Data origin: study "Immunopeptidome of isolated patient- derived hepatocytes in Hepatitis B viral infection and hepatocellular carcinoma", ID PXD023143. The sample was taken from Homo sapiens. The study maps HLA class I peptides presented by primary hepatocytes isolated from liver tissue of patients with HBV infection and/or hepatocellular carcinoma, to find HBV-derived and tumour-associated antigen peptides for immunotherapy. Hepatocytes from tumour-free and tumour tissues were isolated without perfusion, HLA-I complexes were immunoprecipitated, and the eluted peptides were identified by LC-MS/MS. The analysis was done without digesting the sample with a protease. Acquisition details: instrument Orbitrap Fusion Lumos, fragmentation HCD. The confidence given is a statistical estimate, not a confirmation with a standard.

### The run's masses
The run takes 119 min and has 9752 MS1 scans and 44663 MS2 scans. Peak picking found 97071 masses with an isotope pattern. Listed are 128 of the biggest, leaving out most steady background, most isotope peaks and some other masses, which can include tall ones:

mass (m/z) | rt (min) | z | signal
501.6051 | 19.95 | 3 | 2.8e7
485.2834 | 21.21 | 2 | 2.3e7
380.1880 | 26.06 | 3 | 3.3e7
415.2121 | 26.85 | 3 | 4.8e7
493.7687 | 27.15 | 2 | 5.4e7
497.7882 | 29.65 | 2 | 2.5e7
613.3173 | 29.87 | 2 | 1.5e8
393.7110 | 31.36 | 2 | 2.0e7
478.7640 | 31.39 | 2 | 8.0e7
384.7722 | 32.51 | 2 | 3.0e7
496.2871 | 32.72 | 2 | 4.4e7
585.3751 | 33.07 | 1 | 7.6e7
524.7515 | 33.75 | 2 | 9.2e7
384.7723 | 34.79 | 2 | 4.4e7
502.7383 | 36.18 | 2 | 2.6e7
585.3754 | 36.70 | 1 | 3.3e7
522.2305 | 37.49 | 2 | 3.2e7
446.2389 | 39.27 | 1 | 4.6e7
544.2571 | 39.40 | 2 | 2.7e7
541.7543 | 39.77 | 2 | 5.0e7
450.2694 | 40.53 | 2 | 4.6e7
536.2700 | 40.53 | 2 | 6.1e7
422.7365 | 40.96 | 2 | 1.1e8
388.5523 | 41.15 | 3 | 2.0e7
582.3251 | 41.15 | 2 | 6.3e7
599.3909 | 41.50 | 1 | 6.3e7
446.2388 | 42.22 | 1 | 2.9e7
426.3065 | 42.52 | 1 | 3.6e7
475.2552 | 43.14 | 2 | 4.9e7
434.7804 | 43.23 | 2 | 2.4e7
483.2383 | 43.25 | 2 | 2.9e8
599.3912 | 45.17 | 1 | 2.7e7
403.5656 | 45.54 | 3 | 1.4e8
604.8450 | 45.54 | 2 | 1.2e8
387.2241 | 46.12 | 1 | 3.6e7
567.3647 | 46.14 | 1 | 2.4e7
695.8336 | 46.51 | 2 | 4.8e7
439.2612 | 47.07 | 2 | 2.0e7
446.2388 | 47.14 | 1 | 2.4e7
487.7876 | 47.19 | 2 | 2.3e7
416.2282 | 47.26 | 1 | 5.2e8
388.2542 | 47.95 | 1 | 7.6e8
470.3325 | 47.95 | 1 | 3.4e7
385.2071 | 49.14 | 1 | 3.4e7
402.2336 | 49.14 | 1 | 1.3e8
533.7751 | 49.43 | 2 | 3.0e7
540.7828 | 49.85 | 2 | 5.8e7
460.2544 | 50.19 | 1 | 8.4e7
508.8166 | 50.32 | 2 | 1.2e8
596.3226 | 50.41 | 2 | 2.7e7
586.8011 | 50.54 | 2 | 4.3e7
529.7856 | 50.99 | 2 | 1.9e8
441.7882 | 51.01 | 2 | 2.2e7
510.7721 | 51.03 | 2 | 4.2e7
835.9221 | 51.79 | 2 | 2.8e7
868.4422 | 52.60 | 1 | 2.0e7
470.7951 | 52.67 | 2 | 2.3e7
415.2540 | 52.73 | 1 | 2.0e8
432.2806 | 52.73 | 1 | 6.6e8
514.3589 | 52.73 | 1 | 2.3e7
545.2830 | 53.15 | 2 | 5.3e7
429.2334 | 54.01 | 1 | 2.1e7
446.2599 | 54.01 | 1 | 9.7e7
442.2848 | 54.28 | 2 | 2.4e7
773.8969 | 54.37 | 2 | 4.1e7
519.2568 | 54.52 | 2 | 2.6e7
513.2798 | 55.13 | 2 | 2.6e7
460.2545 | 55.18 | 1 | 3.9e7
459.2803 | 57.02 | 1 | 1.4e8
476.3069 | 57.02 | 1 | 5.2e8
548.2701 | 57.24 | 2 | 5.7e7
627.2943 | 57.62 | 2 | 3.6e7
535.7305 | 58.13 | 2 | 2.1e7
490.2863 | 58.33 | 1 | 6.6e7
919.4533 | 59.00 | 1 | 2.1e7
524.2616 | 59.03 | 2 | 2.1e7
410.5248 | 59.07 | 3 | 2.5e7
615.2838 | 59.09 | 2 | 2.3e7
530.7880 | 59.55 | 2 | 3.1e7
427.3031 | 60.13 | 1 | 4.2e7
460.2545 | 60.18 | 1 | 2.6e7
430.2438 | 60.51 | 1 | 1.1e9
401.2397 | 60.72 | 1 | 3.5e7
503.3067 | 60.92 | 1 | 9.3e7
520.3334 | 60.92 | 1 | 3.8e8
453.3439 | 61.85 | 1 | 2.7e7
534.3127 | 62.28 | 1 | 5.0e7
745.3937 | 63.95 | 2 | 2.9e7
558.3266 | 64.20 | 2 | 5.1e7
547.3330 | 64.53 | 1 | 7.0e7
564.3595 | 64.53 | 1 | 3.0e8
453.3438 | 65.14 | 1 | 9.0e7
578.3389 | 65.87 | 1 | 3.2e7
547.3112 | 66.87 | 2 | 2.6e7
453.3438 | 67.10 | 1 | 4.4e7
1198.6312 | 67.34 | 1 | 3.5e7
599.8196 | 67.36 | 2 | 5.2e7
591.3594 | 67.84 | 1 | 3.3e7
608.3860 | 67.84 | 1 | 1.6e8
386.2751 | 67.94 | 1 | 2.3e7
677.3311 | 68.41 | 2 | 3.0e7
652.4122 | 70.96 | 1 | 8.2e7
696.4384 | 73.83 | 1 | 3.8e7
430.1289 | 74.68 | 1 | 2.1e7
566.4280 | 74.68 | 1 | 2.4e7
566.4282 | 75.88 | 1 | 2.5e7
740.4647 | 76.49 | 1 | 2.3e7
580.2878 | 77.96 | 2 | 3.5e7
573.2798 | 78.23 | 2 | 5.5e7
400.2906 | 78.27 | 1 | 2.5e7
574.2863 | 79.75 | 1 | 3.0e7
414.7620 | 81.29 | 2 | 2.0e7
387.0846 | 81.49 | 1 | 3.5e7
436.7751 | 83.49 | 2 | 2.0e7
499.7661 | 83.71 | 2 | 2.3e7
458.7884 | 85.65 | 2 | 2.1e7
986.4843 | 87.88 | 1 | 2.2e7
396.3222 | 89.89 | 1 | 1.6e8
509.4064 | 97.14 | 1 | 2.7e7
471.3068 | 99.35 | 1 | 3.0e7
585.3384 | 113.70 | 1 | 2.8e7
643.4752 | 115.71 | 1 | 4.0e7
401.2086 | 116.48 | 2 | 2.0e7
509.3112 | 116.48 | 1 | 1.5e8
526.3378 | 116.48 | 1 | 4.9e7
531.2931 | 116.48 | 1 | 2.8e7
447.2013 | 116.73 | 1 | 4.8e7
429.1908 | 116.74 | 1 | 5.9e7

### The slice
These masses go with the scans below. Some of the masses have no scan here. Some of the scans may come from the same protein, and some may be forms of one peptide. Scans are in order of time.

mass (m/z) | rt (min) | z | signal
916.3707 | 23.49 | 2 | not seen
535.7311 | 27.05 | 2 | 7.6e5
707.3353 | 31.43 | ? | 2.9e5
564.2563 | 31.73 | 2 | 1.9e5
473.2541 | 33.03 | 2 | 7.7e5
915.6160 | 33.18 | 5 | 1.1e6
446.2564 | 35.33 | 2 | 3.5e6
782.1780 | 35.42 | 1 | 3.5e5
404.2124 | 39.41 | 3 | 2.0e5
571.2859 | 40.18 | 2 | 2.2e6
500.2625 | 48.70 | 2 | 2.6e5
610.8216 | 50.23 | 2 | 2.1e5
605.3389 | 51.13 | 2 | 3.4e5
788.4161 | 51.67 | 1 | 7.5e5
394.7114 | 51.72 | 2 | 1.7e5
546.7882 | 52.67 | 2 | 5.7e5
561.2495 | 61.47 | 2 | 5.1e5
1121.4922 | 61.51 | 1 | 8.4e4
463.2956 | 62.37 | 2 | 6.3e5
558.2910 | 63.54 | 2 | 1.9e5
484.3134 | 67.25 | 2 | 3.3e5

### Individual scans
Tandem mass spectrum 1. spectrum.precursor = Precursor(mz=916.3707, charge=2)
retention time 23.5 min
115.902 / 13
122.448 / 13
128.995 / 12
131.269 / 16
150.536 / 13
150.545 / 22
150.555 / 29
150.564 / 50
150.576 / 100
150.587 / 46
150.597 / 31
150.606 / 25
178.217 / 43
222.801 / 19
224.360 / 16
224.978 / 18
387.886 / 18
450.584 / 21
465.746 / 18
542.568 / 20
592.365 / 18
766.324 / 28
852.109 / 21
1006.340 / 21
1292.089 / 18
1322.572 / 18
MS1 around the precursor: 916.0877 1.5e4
Peptide: no confident match

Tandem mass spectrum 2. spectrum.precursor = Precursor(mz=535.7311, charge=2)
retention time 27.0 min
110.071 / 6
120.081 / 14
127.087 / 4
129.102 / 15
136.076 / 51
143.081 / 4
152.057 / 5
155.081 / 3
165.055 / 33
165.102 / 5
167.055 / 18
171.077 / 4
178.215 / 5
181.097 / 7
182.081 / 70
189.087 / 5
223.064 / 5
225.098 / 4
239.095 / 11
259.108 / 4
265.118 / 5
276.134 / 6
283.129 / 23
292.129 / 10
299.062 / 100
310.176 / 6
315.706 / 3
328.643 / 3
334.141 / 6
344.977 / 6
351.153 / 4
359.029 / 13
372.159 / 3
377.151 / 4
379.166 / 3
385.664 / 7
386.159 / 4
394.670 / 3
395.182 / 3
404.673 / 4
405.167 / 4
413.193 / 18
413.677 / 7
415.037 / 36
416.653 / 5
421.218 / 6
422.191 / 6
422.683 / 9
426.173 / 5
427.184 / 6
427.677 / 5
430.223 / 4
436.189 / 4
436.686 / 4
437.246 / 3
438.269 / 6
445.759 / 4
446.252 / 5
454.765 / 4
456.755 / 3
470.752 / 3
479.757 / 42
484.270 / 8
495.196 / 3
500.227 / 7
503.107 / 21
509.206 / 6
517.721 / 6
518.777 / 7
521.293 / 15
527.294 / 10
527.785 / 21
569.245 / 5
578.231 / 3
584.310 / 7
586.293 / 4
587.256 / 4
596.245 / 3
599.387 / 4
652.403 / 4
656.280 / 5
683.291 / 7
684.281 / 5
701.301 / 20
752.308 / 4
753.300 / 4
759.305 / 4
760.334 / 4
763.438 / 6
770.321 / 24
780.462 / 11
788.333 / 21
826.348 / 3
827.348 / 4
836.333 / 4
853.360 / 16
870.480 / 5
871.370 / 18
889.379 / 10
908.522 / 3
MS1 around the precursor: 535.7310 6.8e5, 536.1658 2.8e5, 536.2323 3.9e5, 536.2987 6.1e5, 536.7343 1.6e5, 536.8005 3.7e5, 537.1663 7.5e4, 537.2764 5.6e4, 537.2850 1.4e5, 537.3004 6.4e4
Peptide: FQHSSNSTY
Probability: 0.99
Annotated peaks: immonium H 110.071; immonium F 120.081; immonium Y 136.076; y1 182.081; b2-NH3 259.108; y2-H2O 265.118; b2 276.134; y2 283.129; b6++ 351.153; b7-H2O++ 385.664; b7-NH3++ 386.159; b7++ 394.670; b3-H2O 395.182; b3 413.193; internal HSSN 426.173; b8-H2O++ 436.189; b4 500.227; b5-H2O 569.245; b5 587.256; b6-H2O 683.291; b6 701.301; a7 760.334; b7-H2O 770.321; b7 788.333; b8-H2O 871.370; b8 889.379

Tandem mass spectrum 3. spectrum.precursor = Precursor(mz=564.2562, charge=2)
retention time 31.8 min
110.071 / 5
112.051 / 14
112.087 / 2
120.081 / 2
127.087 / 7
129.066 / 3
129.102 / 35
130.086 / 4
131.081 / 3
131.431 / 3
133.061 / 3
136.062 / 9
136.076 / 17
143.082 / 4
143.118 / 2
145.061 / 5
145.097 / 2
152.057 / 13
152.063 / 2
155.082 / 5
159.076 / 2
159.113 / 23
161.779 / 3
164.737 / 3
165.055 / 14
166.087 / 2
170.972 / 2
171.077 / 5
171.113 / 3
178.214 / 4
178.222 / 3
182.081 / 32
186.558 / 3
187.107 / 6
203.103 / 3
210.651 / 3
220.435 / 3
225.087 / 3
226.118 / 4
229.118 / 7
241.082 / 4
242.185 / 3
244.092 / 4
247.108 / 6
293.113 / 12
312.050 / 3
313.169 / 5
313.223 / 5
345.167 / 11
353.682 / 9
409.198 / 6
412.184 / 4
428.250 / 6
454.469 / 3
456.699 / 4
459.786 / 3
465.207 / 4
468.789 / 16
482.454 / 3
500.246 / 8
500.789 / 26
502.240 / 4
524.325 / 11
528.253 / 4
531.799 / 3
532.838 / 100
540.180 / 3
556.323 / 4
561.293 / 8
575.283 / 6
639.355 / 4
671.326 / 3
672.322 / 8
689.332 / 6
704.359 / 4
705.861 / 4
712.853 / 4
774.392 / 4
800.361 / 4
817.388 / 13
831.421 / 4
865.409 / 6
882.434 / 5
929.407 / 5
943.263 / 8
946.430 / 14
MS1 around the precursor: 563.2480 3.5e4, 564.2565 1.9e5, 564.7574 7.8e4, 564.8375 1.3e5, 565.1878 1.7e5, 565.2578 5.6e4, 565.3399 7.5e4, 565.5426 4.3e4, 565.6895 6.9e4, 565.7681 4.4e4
Peptide: KLADM[Oxidation]NQEY
Probability: 0.99
Annotated peaks: immonium Y 136.076; y1 182.081; b2 242.185; y2-H2O 293.113; b3 313.223; b6++ 345.167; b7++ 409.198; b4 428.250; b8-NH3++ 465.207; b5 575.283; b6 689.332; b7-NH3 800.361; b7 817.388; b8-CH4SO 882.434; b8-NH3 929.407; b8 946.430

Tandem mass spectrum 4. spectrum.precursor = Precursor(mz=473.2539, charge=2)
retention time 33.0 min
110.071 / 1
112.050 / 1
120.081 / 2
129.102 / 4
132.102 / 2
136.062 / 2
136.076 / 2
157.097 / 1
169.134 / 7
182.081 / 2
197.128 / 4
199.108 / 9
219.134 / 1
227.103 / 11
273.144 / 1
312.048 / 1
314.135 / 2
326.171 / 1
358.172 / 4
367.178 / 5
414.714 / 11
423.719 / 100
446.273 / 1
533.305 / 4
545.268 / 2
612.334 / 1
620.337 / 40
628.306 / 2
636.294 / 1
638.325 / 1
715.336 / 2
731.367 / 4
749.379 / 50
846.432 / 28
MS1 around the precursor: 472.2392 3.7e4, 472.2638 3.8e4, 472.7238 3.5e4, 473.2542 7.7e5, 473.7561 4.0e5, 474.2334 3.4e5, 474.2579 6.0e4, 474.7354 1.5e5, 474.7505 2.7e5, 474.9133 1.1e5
Peptide: VPESSRASL
Probability: 0.99
Annotated peaks: y1 132.102; a2 169.134; b2 197.128; internal PE-CO 199.108; y2 219.134; internal PE 227.103; internal PES 314.135; b3 326.171; y8-H2O++ 414.714; y8++ 423.719; y4 446.273; y5 533.305; y6 620.337; internal PESSRA 628.306; b6-H2O 638.325; y7-H2O 731.367; y7 749.379; y8 846.432

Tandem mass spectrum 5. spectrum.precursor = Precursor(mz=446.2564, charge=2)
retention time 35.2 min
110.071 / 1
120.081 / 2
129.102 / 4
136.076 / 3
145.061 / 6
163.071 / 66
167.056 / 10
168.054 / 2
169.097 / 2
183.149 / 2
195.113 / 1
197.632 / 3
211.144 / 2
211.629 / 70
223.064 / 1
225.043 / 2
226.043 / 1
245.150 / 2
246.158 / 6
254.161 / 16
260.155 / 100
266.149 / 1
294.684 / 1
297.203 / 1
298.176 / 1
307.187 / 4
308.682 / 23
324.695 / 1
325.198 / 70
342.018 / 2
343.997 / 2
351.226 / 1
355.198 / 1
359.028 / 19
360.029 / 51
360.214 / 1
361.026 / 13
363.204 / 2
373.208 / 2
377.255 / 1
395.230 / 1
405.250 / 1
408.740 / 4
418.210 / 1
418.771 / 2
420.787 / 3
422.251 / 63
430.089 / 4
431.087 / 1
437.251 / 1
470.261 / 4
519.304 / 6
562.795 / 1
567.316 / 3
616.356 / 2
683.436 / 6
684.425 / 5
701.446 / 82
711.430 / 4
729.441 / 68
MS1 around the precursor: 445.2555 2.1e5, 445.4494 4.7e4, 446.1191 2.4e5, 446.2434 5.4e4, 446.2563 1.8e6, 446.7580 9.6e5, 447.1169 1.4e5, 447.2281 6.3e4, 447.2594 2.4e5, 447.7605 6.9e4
Peptide: RPAPPPISG
Probability: 0.99
Annotated peaks: y2-H2O 145.061; y2 163.071; internal PA 169.097; internal PI-CO 183.149; internal PP 195.113; internal PI 211.144; b4++ 211.629; b2 254.161; b5++ 260.155; internal PAP 266.149; a3 297.203; internal PIS 298.176; b3-H2O 307.187; b6++ 308.682; b3 325.198; y4-H2O 355.198; internal PAPP 363.204; y4 373.208; internal PPIS 395.230; internal PPPI 405.250; b8++ 408.740; b4 422.251; prec-H2O++ 437.251; y5 470.261; b5 519.304; y6 567.316; b6 616.356; a7 701.446; b7-H2O 711.430; b7 729.441

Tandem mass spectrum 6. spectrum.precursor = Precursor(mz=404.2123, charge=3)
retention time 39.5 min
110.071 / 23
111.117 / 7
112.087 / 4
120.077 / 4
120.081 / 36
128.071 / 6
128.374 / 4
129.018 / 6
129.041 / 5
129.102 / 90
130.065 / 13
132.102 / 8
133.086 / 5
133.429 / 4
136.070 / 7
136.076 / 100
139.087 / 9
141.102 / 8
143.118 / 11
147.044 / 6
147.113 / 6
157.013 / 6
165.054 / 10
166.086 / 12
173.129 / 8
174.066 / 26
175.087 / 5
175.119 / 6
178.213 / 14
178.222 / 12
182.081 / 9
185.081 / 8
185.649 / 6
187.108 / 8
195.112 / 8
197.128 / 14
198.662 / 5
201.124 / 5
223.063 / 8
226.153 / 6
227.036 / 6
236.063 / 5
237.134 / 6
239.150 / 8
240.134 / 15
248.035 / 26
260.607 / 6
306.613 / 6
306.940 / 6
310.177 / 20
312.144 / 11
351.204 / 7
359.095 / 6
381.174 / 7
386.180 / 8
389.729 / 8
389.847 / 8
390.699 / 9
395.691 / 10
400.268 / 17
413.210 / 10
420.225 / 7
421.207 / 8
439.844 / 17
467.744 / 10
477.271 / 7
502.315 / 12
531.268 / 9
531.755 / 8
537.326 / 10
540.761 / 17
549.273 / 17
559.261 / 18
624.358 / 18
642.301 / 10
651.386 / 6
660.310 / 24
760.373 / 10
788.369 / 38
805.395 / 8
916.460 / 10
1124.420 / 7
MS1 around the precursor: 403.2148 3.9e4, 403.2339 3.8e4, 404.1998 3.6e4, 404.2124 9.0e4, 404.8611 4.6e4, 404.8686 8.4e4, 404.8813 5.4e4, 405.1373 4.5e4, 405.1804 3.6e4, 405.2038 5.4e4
Peptide: not identified

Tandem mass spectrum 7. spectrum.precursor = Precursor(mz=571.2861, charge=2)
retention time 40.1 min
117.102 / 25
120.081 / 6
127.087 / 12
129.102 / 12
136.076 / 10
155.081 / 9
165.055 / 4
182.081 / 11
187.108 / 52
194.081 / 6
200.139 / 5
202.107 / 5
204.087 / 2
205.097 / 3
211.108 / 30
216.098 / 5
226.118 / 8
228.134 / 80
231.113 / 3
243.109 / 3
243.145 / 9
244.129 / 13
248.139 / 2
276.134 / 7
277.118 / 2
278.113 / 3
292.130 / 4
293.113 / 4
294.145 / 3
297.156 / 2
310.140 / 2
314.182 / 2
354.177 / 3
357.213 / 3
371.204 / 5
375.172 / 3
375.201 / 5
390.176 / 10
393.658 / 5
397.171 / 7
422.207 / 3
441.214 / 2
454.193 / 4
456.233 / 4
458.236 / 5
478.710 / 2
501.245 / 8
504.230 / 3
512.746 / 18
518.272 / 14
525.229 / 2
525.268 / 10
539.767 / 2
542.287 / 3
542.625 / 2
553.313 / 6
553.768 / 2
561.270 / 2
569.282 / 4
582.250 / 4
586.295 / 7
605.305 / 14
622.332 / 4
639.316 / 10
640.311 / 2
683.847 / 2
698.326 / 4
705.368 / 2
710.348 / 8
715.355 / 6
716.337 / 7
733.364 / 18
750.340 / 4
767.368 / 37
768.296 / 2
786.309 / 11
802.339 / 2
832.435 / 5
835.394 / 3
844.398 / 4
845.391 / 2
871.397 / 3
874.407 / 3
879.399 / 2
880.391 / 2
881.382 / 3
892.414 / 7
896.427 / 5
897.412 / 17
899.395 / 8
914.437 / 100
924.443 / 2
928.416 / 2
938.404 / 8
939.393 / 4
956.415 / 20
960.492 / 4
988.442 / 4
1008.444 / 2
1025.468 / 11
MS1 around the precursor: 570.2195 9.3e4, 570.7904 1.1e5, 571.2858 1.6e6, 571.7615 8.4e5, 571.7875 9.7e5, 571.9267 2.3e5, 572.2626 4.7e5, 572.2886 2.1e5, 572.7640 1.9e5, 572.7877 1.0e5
Peptide: VQFGANKSQY
Probability: 0.99
Annotated peaks: immonium F 120.081; immonium Y 136.076; y1 182.081; a2 200.139; internal FG 205.097; b2-NH3 211.108; internal SQ 216.098; b2 228.134; internal GAN 243.109; internal NK 243.145; internal QF-CO 248.139; internal QF 276.134; y2-H2O 292.130; y2-NH3 293.113; y2 310.140; internal ANK 314.182; internal GANK 371.204; b3 375.201; internal FGAN 390.176; y3 397.171; internal NKSQ 458.236; y9-H2O++ 512.746; y4 525.268; y5 639.316; y6 710.348; y7-NH3 750.340; y7 767.368; b8 832.435; y8-H2O 896.427; y8-NH3 897.412; y8 914.437; b9 960.492; y9-NH3 1025.468

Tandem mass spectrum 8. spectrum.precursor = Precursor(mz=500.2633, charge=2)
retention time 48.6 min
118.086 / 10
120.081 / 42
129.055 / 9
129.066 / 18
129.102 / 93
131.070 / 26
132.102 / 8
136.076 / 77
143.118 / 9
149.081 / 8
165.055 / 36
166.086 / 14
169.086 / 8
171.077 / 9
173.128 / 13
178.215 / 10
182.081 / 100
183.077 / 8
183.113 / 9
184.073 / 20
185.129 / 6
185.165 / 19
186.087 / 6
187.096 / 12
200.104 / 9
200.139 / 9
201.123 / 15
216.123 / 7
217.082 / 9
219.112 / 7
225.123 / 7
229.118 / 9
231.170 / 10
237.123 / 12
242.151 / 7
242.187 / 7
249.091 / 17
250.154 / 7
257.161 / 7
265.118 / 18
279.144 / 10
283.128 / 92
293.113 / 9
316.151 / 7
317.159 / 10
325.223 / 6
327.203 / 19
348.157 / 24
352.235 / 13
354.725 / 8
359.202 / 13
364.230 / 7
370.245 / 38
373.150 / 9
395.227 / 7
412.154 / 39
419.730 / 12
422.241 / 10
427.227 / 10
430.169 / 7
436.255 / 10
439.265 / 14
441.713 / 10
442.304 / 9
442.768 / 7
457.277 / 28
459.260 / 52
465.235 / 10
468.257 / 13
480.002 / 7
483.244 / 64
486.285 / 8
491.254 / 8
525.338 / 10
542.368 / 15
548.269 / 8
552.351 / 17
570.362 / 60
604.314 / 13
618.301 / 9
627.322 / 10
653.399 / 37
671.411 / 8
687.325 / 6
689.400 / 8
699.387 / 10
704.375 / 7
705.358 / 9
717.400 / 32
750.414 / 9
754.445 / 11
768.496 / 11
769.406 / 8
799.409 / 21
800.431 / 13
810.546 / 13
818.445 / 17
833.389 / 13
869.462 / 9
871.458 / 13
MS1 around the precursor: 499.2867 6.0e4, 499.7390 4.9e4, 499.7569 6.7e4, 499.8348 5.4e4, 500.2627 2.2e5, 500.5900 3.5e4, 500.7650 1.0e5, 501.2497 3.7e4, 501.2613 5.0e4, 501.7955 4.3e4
Peptide: GAKISIM[Oxidation]TY
Probability: 0.99
Annotated peaks: b2 129.066; immonium Y 136.076; y1 182.081; b3 257.161; y2-H2O 265.118; y2 283.128; internal SIM[Oxidation] 348.157; b4-H2O 352.235; b7++ 359.202; b4 370.245; y3-H2O 412.154; y7-H2O++ 427.227; y3 430.169; b5-H2O 439.265; internal KISI 442.304; b5 457.277; prec-H2O++ 491.254; a6 542.368; b6-H2O 552.351; b6 570.362; b7-CH4SO 653.399; a7 689.400; b7-H2O 699.387; b7 717.400; b8-CH4SO 754.445; b8-H2O 800.431; b8 818.445; y7 871.458

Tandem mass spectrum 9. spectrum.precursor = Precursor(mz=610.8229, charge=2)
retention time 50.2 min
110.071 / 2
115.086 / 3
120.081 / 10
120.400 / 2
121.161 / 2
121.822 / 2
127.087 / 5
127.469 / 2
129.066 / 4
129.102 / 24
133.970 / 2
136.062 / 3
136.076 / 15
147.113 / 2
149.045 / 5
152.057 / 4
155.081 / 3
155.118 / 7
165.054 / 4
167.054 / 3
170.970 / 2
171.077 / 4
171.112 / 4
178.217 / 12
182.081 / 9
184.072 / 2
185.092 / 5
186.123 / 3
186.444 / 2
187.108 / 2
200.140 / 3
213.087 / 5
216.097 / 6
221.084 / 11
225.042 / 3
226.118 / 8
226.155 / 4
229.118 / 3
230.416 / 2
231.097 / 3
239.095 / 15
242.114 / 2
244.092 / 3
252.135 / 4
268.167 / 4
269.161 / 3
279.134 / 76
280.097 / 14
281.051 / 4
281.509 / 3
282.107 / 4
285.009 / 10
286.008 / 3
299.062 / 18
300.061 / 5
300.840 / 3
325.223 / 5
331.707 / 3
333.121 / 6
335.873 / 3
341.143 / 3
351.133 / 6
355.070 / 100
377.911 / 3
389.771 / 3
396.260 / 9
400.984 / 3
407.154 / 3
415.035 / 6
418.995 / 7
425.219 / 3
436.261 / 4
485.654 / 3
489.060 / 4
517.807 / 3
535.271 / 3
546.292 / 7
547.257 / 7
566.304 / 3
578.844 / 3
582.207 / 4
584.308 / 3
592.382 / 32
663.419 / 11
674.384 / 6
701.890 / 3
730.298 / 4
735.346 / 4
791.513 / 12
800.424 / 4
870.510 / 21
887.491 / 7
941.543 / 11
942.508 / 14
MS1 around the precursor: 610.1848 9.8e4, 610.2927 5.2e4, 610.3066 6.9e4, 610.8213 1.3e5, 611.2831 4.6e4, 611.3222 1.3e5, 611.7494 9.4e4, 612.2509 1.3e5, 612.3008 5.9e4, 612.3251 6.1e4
Peptide: no confident match

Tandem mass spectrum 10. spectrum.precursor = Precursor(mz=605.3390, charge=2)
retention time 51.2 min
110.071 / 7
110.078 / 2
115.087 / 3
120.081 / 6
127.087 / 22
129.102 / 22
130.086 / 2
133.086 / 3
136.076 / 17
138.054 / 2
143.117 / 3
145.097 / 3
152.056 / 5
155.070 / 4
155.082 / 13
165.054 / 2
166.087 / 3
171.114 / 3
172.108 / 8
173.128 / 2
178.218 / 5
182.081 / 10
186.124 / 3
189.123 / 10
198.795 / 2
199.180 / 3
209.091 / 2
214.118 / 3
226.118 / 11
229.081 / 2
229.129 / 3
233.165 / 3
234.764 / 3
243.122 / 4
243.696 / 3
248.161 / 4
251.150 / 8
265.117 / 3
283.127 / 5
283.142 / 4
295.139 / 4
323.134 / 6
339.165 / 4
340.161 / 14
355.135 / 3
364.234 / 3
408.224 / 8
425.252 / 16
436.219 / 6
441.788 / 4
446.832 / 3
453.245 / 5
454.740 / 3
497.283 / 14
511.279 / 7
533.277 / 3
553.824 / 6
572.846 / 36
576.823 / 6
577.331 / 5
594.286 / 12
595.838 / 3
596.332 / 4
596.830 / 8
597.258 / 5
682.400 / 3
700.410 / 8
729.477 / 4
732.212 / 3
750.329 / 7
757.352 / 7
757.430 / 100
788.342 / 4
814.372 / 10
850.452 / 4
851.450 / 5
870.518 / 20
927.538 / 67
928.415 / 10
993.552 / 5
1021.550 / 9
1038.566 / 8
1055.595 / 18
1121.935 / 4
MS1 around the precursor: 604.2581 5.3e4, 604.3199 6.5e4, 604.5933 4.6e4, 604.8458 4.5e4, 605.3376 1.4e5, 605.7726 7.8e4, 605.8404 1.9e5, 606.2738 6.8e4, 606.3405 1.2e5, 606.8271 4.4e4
Peptide: GPQGLAGQRGIVG
Probability: 0.70
Could also be: GPQGLGRPKGDK [0.10]; GPQGLRGPKGDK [0.05]
Annotated peaks, taking the likeliest candidate: a2 127.087; internal GL-CO 143.117; b2 155.082; internal GL 171.114; internal PQ 226.118; b3 283.142; b4-NH3 323.134; b4 340.161; a5 425.252; b5-NH3 436.219; b5 453.245; y12++ 576.823; prec-H2O++ 596.332; prec-NH3++ 596.830; y8 757.430; y9 870.518; y10 927.538; y11-NH3 1038.566; y11 1055.595

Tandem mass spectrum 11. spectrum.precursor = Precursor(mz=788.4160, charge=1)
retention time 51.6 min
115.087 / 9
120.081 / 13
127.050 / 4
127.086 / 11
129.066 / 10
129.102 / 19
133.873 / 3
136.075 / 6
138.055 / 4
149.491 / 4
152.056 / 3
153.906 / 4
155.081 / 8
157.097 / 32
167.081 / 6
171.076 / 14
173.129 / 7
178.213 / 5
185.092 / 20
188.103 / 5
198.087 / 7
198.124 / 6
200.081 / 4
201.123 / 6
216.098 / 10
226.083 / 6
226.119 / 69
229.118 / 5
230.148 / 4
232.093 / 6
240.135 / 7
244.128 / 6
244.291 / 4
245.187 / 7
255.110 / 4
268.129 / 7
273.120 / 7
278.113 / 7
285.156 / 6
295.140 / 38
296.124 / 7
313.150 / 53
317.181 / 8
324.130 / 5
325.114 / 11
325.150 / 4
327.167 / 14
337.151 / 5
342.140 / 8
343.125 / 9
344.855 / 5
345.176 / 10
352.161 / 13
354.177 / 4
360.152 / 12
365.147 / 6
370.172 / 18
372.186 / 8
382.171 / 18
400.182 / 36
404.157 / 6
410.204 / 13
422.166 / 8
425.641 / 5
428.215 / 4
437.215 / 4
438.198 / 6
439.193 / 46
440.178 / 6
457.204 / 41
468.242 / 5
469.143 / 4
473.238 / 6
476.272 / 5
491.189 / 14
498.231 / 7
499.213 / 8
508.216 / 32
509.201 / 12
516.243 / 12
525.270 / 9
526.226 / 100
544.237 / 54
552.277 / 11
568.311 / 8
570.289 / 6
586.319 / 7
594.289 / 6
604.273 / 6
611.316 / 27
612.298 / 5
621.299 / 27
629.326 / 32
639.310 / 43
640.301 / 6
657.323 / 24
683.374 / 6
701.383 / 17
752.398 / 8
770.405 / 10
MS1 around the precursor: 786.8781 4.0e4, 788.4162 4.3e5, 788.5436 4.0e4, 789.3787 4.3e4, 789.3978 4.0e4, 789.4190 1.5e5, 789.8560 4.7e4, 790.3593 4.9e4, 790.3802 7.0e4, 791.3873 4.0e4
Peptide: SPQSGSIL
Probability: 0.99
Annotated peaks: a2 157.097; internal SI-CO 173.129; b2 185.092; internal QS-CO 188.103; internal QS-H2O 198.087; internal PQ-CO 198.124; internal SI 201.123; internal QS 216.098; internal PQ 226.119; internal SGS 232.093; y2 245.187; internal QSG-H2O 255.110; internal QSG 273.120; a3 285.156; b3 313.150; internal SGSI 345.176; internal QSGS 360.152; internal PQSG 370.172; a4 372.186; b4-H2O 382.171; b4 400.182; b5-H2O 439.193; b5-NH3 440.178; b5 457.204; y5 476.272; a6 516.243; b6-H2O 526.226; b6 544.237; internal PQSGSI 570.289; y6-H2O 586.319; a7 629.326; b7-H2O 639.310; b7 657.323; y7-H2O 683.374; y7 701.383; prec-H2O 770.405

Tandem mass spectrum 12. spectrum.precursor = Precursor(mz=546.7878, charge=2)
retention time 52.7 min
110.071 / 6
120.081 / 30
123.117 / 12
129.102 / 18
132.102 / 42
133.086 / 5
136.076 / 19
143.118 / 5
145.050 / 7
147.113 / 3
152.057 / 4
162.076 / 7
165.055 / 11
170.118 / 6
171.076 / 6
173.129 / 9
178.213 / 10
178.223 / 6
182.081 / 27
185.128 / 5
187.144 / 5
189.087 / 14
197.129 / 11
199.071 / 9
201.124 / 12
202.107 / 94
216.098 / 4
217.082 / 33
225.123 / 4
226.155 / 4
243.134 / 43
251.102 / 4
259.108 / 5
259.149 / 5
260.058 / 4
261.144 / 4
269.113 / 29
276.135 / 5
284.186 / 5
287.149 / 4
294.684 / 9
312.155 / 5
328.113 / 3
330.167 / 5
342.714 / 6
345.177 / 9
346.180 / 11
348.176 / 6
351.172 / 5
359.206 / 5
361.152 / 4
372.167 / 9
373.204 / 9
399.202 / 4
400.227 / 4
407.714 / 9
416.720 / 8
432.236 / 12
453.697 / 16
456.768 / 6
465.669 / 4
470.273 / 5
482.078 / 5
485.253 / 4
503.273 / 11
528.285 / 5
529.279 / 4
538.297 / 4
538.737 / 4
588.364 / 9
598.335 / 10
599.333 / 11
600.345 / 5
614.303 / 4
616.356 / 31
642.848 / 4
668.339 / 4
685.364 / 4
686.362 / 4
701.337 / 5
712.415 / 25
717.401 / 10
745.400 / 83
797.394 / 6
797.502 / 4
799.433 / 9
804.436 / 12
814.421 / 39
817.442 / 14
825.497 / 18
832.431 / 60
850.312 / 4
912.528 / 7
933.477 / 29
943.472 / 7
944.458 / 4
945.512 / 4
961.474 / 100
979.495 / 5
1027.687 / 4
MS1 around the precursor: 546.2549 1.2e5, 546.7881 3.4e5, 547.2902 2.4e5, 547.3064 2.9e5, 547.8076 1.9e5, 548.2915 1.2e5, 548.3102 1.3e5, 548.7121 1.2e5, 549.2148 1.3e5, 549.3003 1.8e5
Peptide: FQRALESEL
Probability: 0.99
Annotated peaks: immonium F 120.081; y1 132.102; internal AL 185.128; internal ES-CO 189.087; internal ES-H2O 199.071; internal ES 217.082; y2-H2O 243.134; b2-NH3 259.108; y2 261.144; b2 276.135; y3-H2O 330.167; y3 348.176; b6++ 373.204; b7-H2O++ 407.714; b7++ 416.720; b3 432.236; internal RALE 470.273; b4 503.273; a5 588.364; b5-NH3 599.333; b5 616.356; a6 717.401; b6 745.400; y7-H2O 799.433; a7 804.436; b7-H2O 814.421; y7 817.442; b7 832.431; a8 933.477; b8-H2O 943.472; b8 961.474

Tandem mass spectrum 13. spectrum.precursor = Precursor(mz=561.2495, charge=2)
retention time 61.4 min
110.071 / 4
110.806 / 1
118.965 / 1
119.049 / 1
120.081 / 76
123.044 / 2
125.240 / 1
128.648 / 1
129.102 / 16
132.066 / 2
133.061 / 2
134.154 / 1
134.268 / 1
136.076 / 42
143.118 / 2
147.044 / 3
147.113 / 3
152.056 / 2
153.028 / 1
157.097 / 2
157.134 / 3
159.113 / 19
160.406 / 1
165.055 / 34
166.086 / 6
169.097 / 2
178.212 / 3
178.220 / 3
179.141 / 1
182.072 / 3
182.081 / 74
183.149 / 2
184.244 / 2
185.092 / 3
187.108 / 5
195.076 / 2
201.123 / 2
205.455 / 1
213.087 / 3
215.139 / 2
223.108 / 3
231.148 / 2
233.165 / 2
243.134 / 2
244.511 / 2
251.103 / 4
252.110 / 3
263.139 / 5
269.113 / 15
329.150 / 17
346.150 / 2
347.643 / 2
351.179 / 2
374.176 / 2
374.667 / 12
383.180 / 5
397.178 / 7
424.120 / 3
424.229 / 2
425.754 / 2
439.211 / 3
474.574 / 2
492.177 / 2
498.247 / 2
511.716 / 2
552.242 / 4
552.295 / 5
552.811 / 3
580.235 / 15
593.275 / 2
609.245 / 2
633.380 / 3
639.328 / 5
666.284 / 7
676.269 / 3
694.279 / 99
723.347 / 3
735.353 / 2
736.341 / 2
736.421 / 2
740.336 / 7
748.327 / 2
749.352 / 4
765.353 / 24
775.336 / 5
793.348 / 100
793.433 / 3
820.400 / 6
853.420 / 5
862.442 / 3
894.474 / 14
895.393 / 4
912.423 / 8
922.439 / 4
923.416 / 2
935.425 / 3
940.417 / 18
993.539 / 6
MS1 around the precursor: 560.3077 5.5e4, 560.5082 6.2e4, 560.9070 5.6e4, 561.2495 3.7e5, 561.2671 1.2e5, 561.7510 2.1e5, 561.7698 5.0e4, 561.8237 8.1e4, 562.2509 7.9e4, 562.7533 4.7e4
Peptide: [Gln->pyro-Glu]-QTETHNVFY
Probability: 0.98
Annotated peaks: immonium H 110.071; immonium F 120.081; immonium Y 136.076; y1 182.081; a2 185.092; b2-H2O 195.076; b2 213.087; internal HN 252.110; y2 329.150; b6++ 347.643; internal HNV 351.179; b7++ 397.178; internal HNVF 498.247; prec-H2O++ 552.242; b5 580.235; a6 666.284; b6-H2O 676.269; b6 694.279; a7 765.353; b7-H2O 775.336; b7 793.348; a8 912.423; b8 940.417
Likely co-fragmented peptide: SVDPHGFISY [z=2] - b2 187.108; y2 269.113; y6 723.347; b7 740.336; y7 820.400; b8 853.420; y8 935.425

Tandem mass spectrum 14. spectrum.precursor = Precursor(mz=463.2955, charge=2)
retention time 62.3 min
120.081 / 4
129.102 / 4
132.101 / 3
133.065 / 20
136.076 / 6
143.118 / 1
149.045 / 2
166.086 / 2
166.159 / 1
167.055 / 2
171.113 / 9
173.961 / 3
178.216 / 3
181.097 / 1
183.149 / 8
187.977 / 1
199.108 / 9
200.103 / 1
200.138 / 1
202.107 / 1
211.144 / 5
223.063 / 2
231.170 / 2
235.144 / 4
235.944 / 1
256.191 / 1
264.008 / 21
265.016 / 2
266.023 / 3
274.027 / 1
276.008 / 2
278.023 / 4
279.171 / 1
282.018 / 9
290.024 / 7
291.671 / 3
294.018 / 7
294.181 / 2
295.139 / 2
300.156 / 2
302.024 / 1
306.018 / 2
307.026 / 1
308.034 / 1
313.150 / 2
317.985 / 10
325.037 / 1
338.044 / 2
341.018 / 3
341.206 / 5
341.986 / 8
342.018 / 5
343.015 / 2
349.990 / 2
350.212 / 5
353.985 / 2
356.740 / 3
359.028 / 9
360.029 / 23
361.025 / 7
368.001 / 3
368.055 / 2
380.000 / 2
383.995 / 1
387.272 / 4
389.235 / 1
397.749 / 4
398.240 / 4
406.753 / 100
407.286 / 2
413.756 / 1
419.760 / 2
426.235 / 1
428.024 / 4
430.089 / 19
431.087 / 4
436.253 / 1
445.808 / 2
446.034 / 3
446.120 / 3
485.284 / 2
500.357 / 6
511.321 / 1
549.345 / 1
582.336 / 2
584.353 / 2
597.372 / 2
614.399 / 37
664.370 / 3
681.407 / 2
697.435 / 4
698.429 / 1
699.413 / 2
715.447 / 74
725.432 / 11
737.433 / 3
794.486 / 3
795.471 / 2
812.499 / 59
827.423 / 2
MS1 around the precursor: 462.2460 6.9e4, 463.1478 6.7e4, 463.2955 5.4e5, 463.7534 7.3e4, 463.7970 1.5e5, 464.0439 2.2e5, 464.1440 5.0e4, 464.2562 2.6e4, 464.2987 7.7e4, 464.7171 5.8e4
Peptide: IPTNLRVL
Probability: 0.99
Annotated peaks: y1 132.101; internal PT-CO 171.113; internal PT-H2O 181.097; a2 183.149; internal PT 199.108; b2 211.144; y2 231.170; b3-H2O 294.181; internal PTN-H2O 295.139; internal PTN 313.150; y3 387.272; b7-NH3++ 389.235; b7++ 397.749; y7-NH3++ 398.240; y7++ 406.753; b4 426.235; internal TNLR 485.284; y4 500.357; internal PTNLR 582.336; y5-NH3 597.372; y5 614.399; internal PTNLRV 681.407; y6-H2O 697.435; y6 715.447; b7 794.486; y7-NH3 795.471; y7 812.499

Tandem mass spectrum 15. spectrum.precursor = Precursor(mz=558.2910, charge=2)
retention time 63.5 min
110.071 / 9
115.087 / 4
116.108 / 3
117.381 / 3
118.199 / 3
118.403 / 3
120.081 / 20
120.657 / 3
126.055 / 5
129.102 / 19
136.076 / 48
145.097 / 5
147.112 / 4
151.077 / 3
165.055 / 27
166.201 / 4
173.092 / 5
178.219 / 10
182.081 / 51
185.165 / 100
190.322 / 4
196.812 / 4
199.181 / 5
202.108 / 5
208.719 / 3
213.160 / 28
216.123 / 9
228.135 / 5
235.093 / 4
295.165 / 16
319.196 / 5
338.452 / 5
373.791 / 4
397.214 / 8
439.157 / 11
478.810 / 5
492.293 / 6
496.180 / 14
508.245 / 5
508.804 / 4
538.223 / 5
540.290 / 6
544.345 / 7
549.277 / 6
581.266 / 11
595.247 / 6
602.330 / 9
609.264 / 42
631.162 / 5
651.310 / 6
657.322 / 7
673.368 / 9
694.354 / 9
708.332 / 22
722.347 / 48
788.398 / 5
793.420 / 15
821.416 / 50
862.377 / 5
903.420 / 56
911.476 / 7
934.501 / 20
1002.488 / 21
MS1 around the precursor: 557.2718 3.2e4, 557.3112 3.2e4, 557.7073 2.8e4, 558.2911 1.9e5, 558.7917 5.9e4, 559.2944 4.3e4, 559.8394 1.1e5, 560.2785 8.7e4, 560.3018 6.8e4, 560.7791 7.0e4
Peptide: LVDDAHGLLY
Probability: 0.99
Annotated peaks: immonium H 110.071; immonium Y 136.076; y1 182.081; a2 185.165; b2 213.160; y2 295.165; internal DDAH 439.157; y5 602.330; b6 651.310; y6 673.368; b7 708.332; y7 788.398; a8 793.420; b8 821.416; y8 903.420; b9 934.501; y9 1002.488

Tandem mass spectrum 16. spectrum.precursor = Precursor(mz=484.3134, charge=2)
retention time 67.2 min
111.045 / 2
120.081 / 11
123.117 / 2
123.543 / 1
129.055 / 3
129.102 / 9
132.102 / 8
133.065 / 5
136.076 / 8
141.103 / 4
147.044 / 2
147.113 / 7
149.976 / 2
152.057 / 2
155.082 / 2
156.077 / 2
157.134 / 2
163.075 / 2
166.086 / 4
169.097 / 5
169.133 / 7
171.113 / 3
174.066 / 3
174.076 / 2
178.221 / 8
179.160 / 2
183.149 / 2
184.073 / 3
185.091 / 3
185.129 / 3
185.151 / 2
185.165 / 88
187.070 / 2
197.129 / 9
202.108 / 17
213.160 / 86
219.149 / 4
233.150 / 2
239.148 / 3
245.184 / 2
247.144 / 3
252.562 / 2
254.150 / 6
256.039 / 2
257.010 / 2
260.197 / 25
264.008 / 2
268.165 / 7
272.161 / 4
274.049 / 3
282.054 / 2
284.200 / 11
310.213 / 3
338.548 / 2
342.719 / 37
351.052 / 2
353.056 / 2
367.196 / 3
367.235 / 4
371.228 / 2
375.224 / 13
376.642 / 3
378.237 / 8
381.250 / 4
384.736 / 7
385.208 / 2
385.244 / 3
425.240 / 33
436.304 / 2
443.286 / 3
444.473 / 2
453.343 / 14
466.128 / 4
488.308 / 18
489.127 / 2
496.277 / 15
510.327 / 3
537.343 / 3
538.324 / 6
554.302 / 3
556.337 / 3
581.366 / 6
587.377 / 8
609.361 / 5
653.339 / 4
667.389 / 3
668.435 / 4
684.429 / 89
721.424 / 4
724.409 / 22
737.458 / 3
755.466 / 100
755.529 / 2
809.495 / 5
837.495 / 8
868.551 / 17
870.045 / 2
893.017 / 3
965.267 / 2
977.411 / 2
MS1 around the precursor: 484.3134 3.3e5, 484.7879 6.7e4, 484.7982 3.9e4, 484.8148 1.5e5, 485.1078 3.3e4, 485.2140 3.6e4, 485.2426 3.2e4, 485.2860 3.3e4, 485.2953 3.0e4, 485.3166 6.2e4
Peptide: VLAPVIDLK
Probability: 0.99
Annotated peaks: y1-H2O 129.102; internal AP-CO 141.103; y1 147.113; internal LA-CO 157.134; internal AP 169.097; internal PV-CO 169.133; internal LA 185.129; a2 185.165; internal PV 197.129; b2 213.160; y2 260.197; internal APV 268.165; b3 284.200; internal PVI 310.213; y6++ 342.719; y3 375.224; y7++ 378.237; b4 381.250; internal PVID 425.240; y4 488.308; internal PVIDL 538.324; y5 587.377; y6 684.429; y7-H2O 737.458; y7 755.466; y8 868.551

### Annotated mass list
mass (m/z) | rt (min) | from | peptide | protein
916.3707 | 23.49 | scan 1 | unassigned | -
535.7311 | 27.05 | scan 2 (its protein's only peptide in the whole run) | FQHSSNSTY | SLC29A3 (rests on one peptide)
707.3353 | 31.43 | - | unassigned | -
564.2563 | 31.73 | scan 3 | KLADM[Oxidation]NQEY | DDX60
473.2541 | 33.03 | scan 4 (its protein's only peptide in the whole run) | VPESSRASL | KCNAB1 (rests on one peptide)
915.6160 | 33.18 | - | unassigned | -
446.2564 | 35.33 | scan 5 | RPAPPPISG | FGB
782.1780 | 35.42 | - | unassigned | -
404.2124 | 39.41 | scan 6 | unassigned | -
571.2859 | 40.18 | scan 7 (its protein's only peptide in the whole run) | VQFGANKSQY | UBE2Q1 (rests on one peptide)
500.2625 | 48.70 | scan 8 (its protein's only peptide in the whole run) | GAKISIM[Oxidation]TY | APOBEC3G (rests on one peptide)
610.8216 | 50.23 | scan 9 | unassigned | -
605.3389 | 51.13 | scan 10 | GPQGLAGQRGIVG (uncertain) | -
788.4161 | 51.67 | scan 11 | SPQSGSIL | PBXIP1
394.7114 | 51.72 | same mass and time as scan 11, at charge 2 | SPQSGSIL | PBXIP1
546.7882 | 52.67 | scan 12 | FQRALESEL | PBXIP1
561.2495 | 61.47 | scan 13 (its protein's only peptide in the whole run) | [Gln->pyro-Glu]-QTETHNVFY | IL13RA1 (rests on one peptide)
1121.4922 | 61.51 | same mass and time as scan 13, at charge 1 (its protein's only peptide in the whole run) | [Gln->pyro-Glu]-QTETHNVFY | IL13RA1 (rests on one peptide)
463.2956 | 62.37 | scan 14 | IPTNLRVL | FGB
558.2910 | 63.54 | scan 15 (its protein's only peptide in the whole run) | LVDDAHGLLY | CHST13 (rests on one peptide)
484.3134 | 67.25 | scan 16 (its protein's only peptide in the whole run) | VLAPVIDLK | RBM17 (rests on one peptide)

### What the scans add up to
- Scans 5 and 14: 2 peptides of Fibrinogen beta chain (FGB, P02675). These scans cover residues 60-68 and 191-198 of its 491 residues.
- Scans 11 and 12: 2 peptides of Pre-B-cell leukemia transcription factor-interacting protein 1 (PBXIP1, Q96AQ6). These scans cover residues 67-74 and 323-331 of its 731 residues.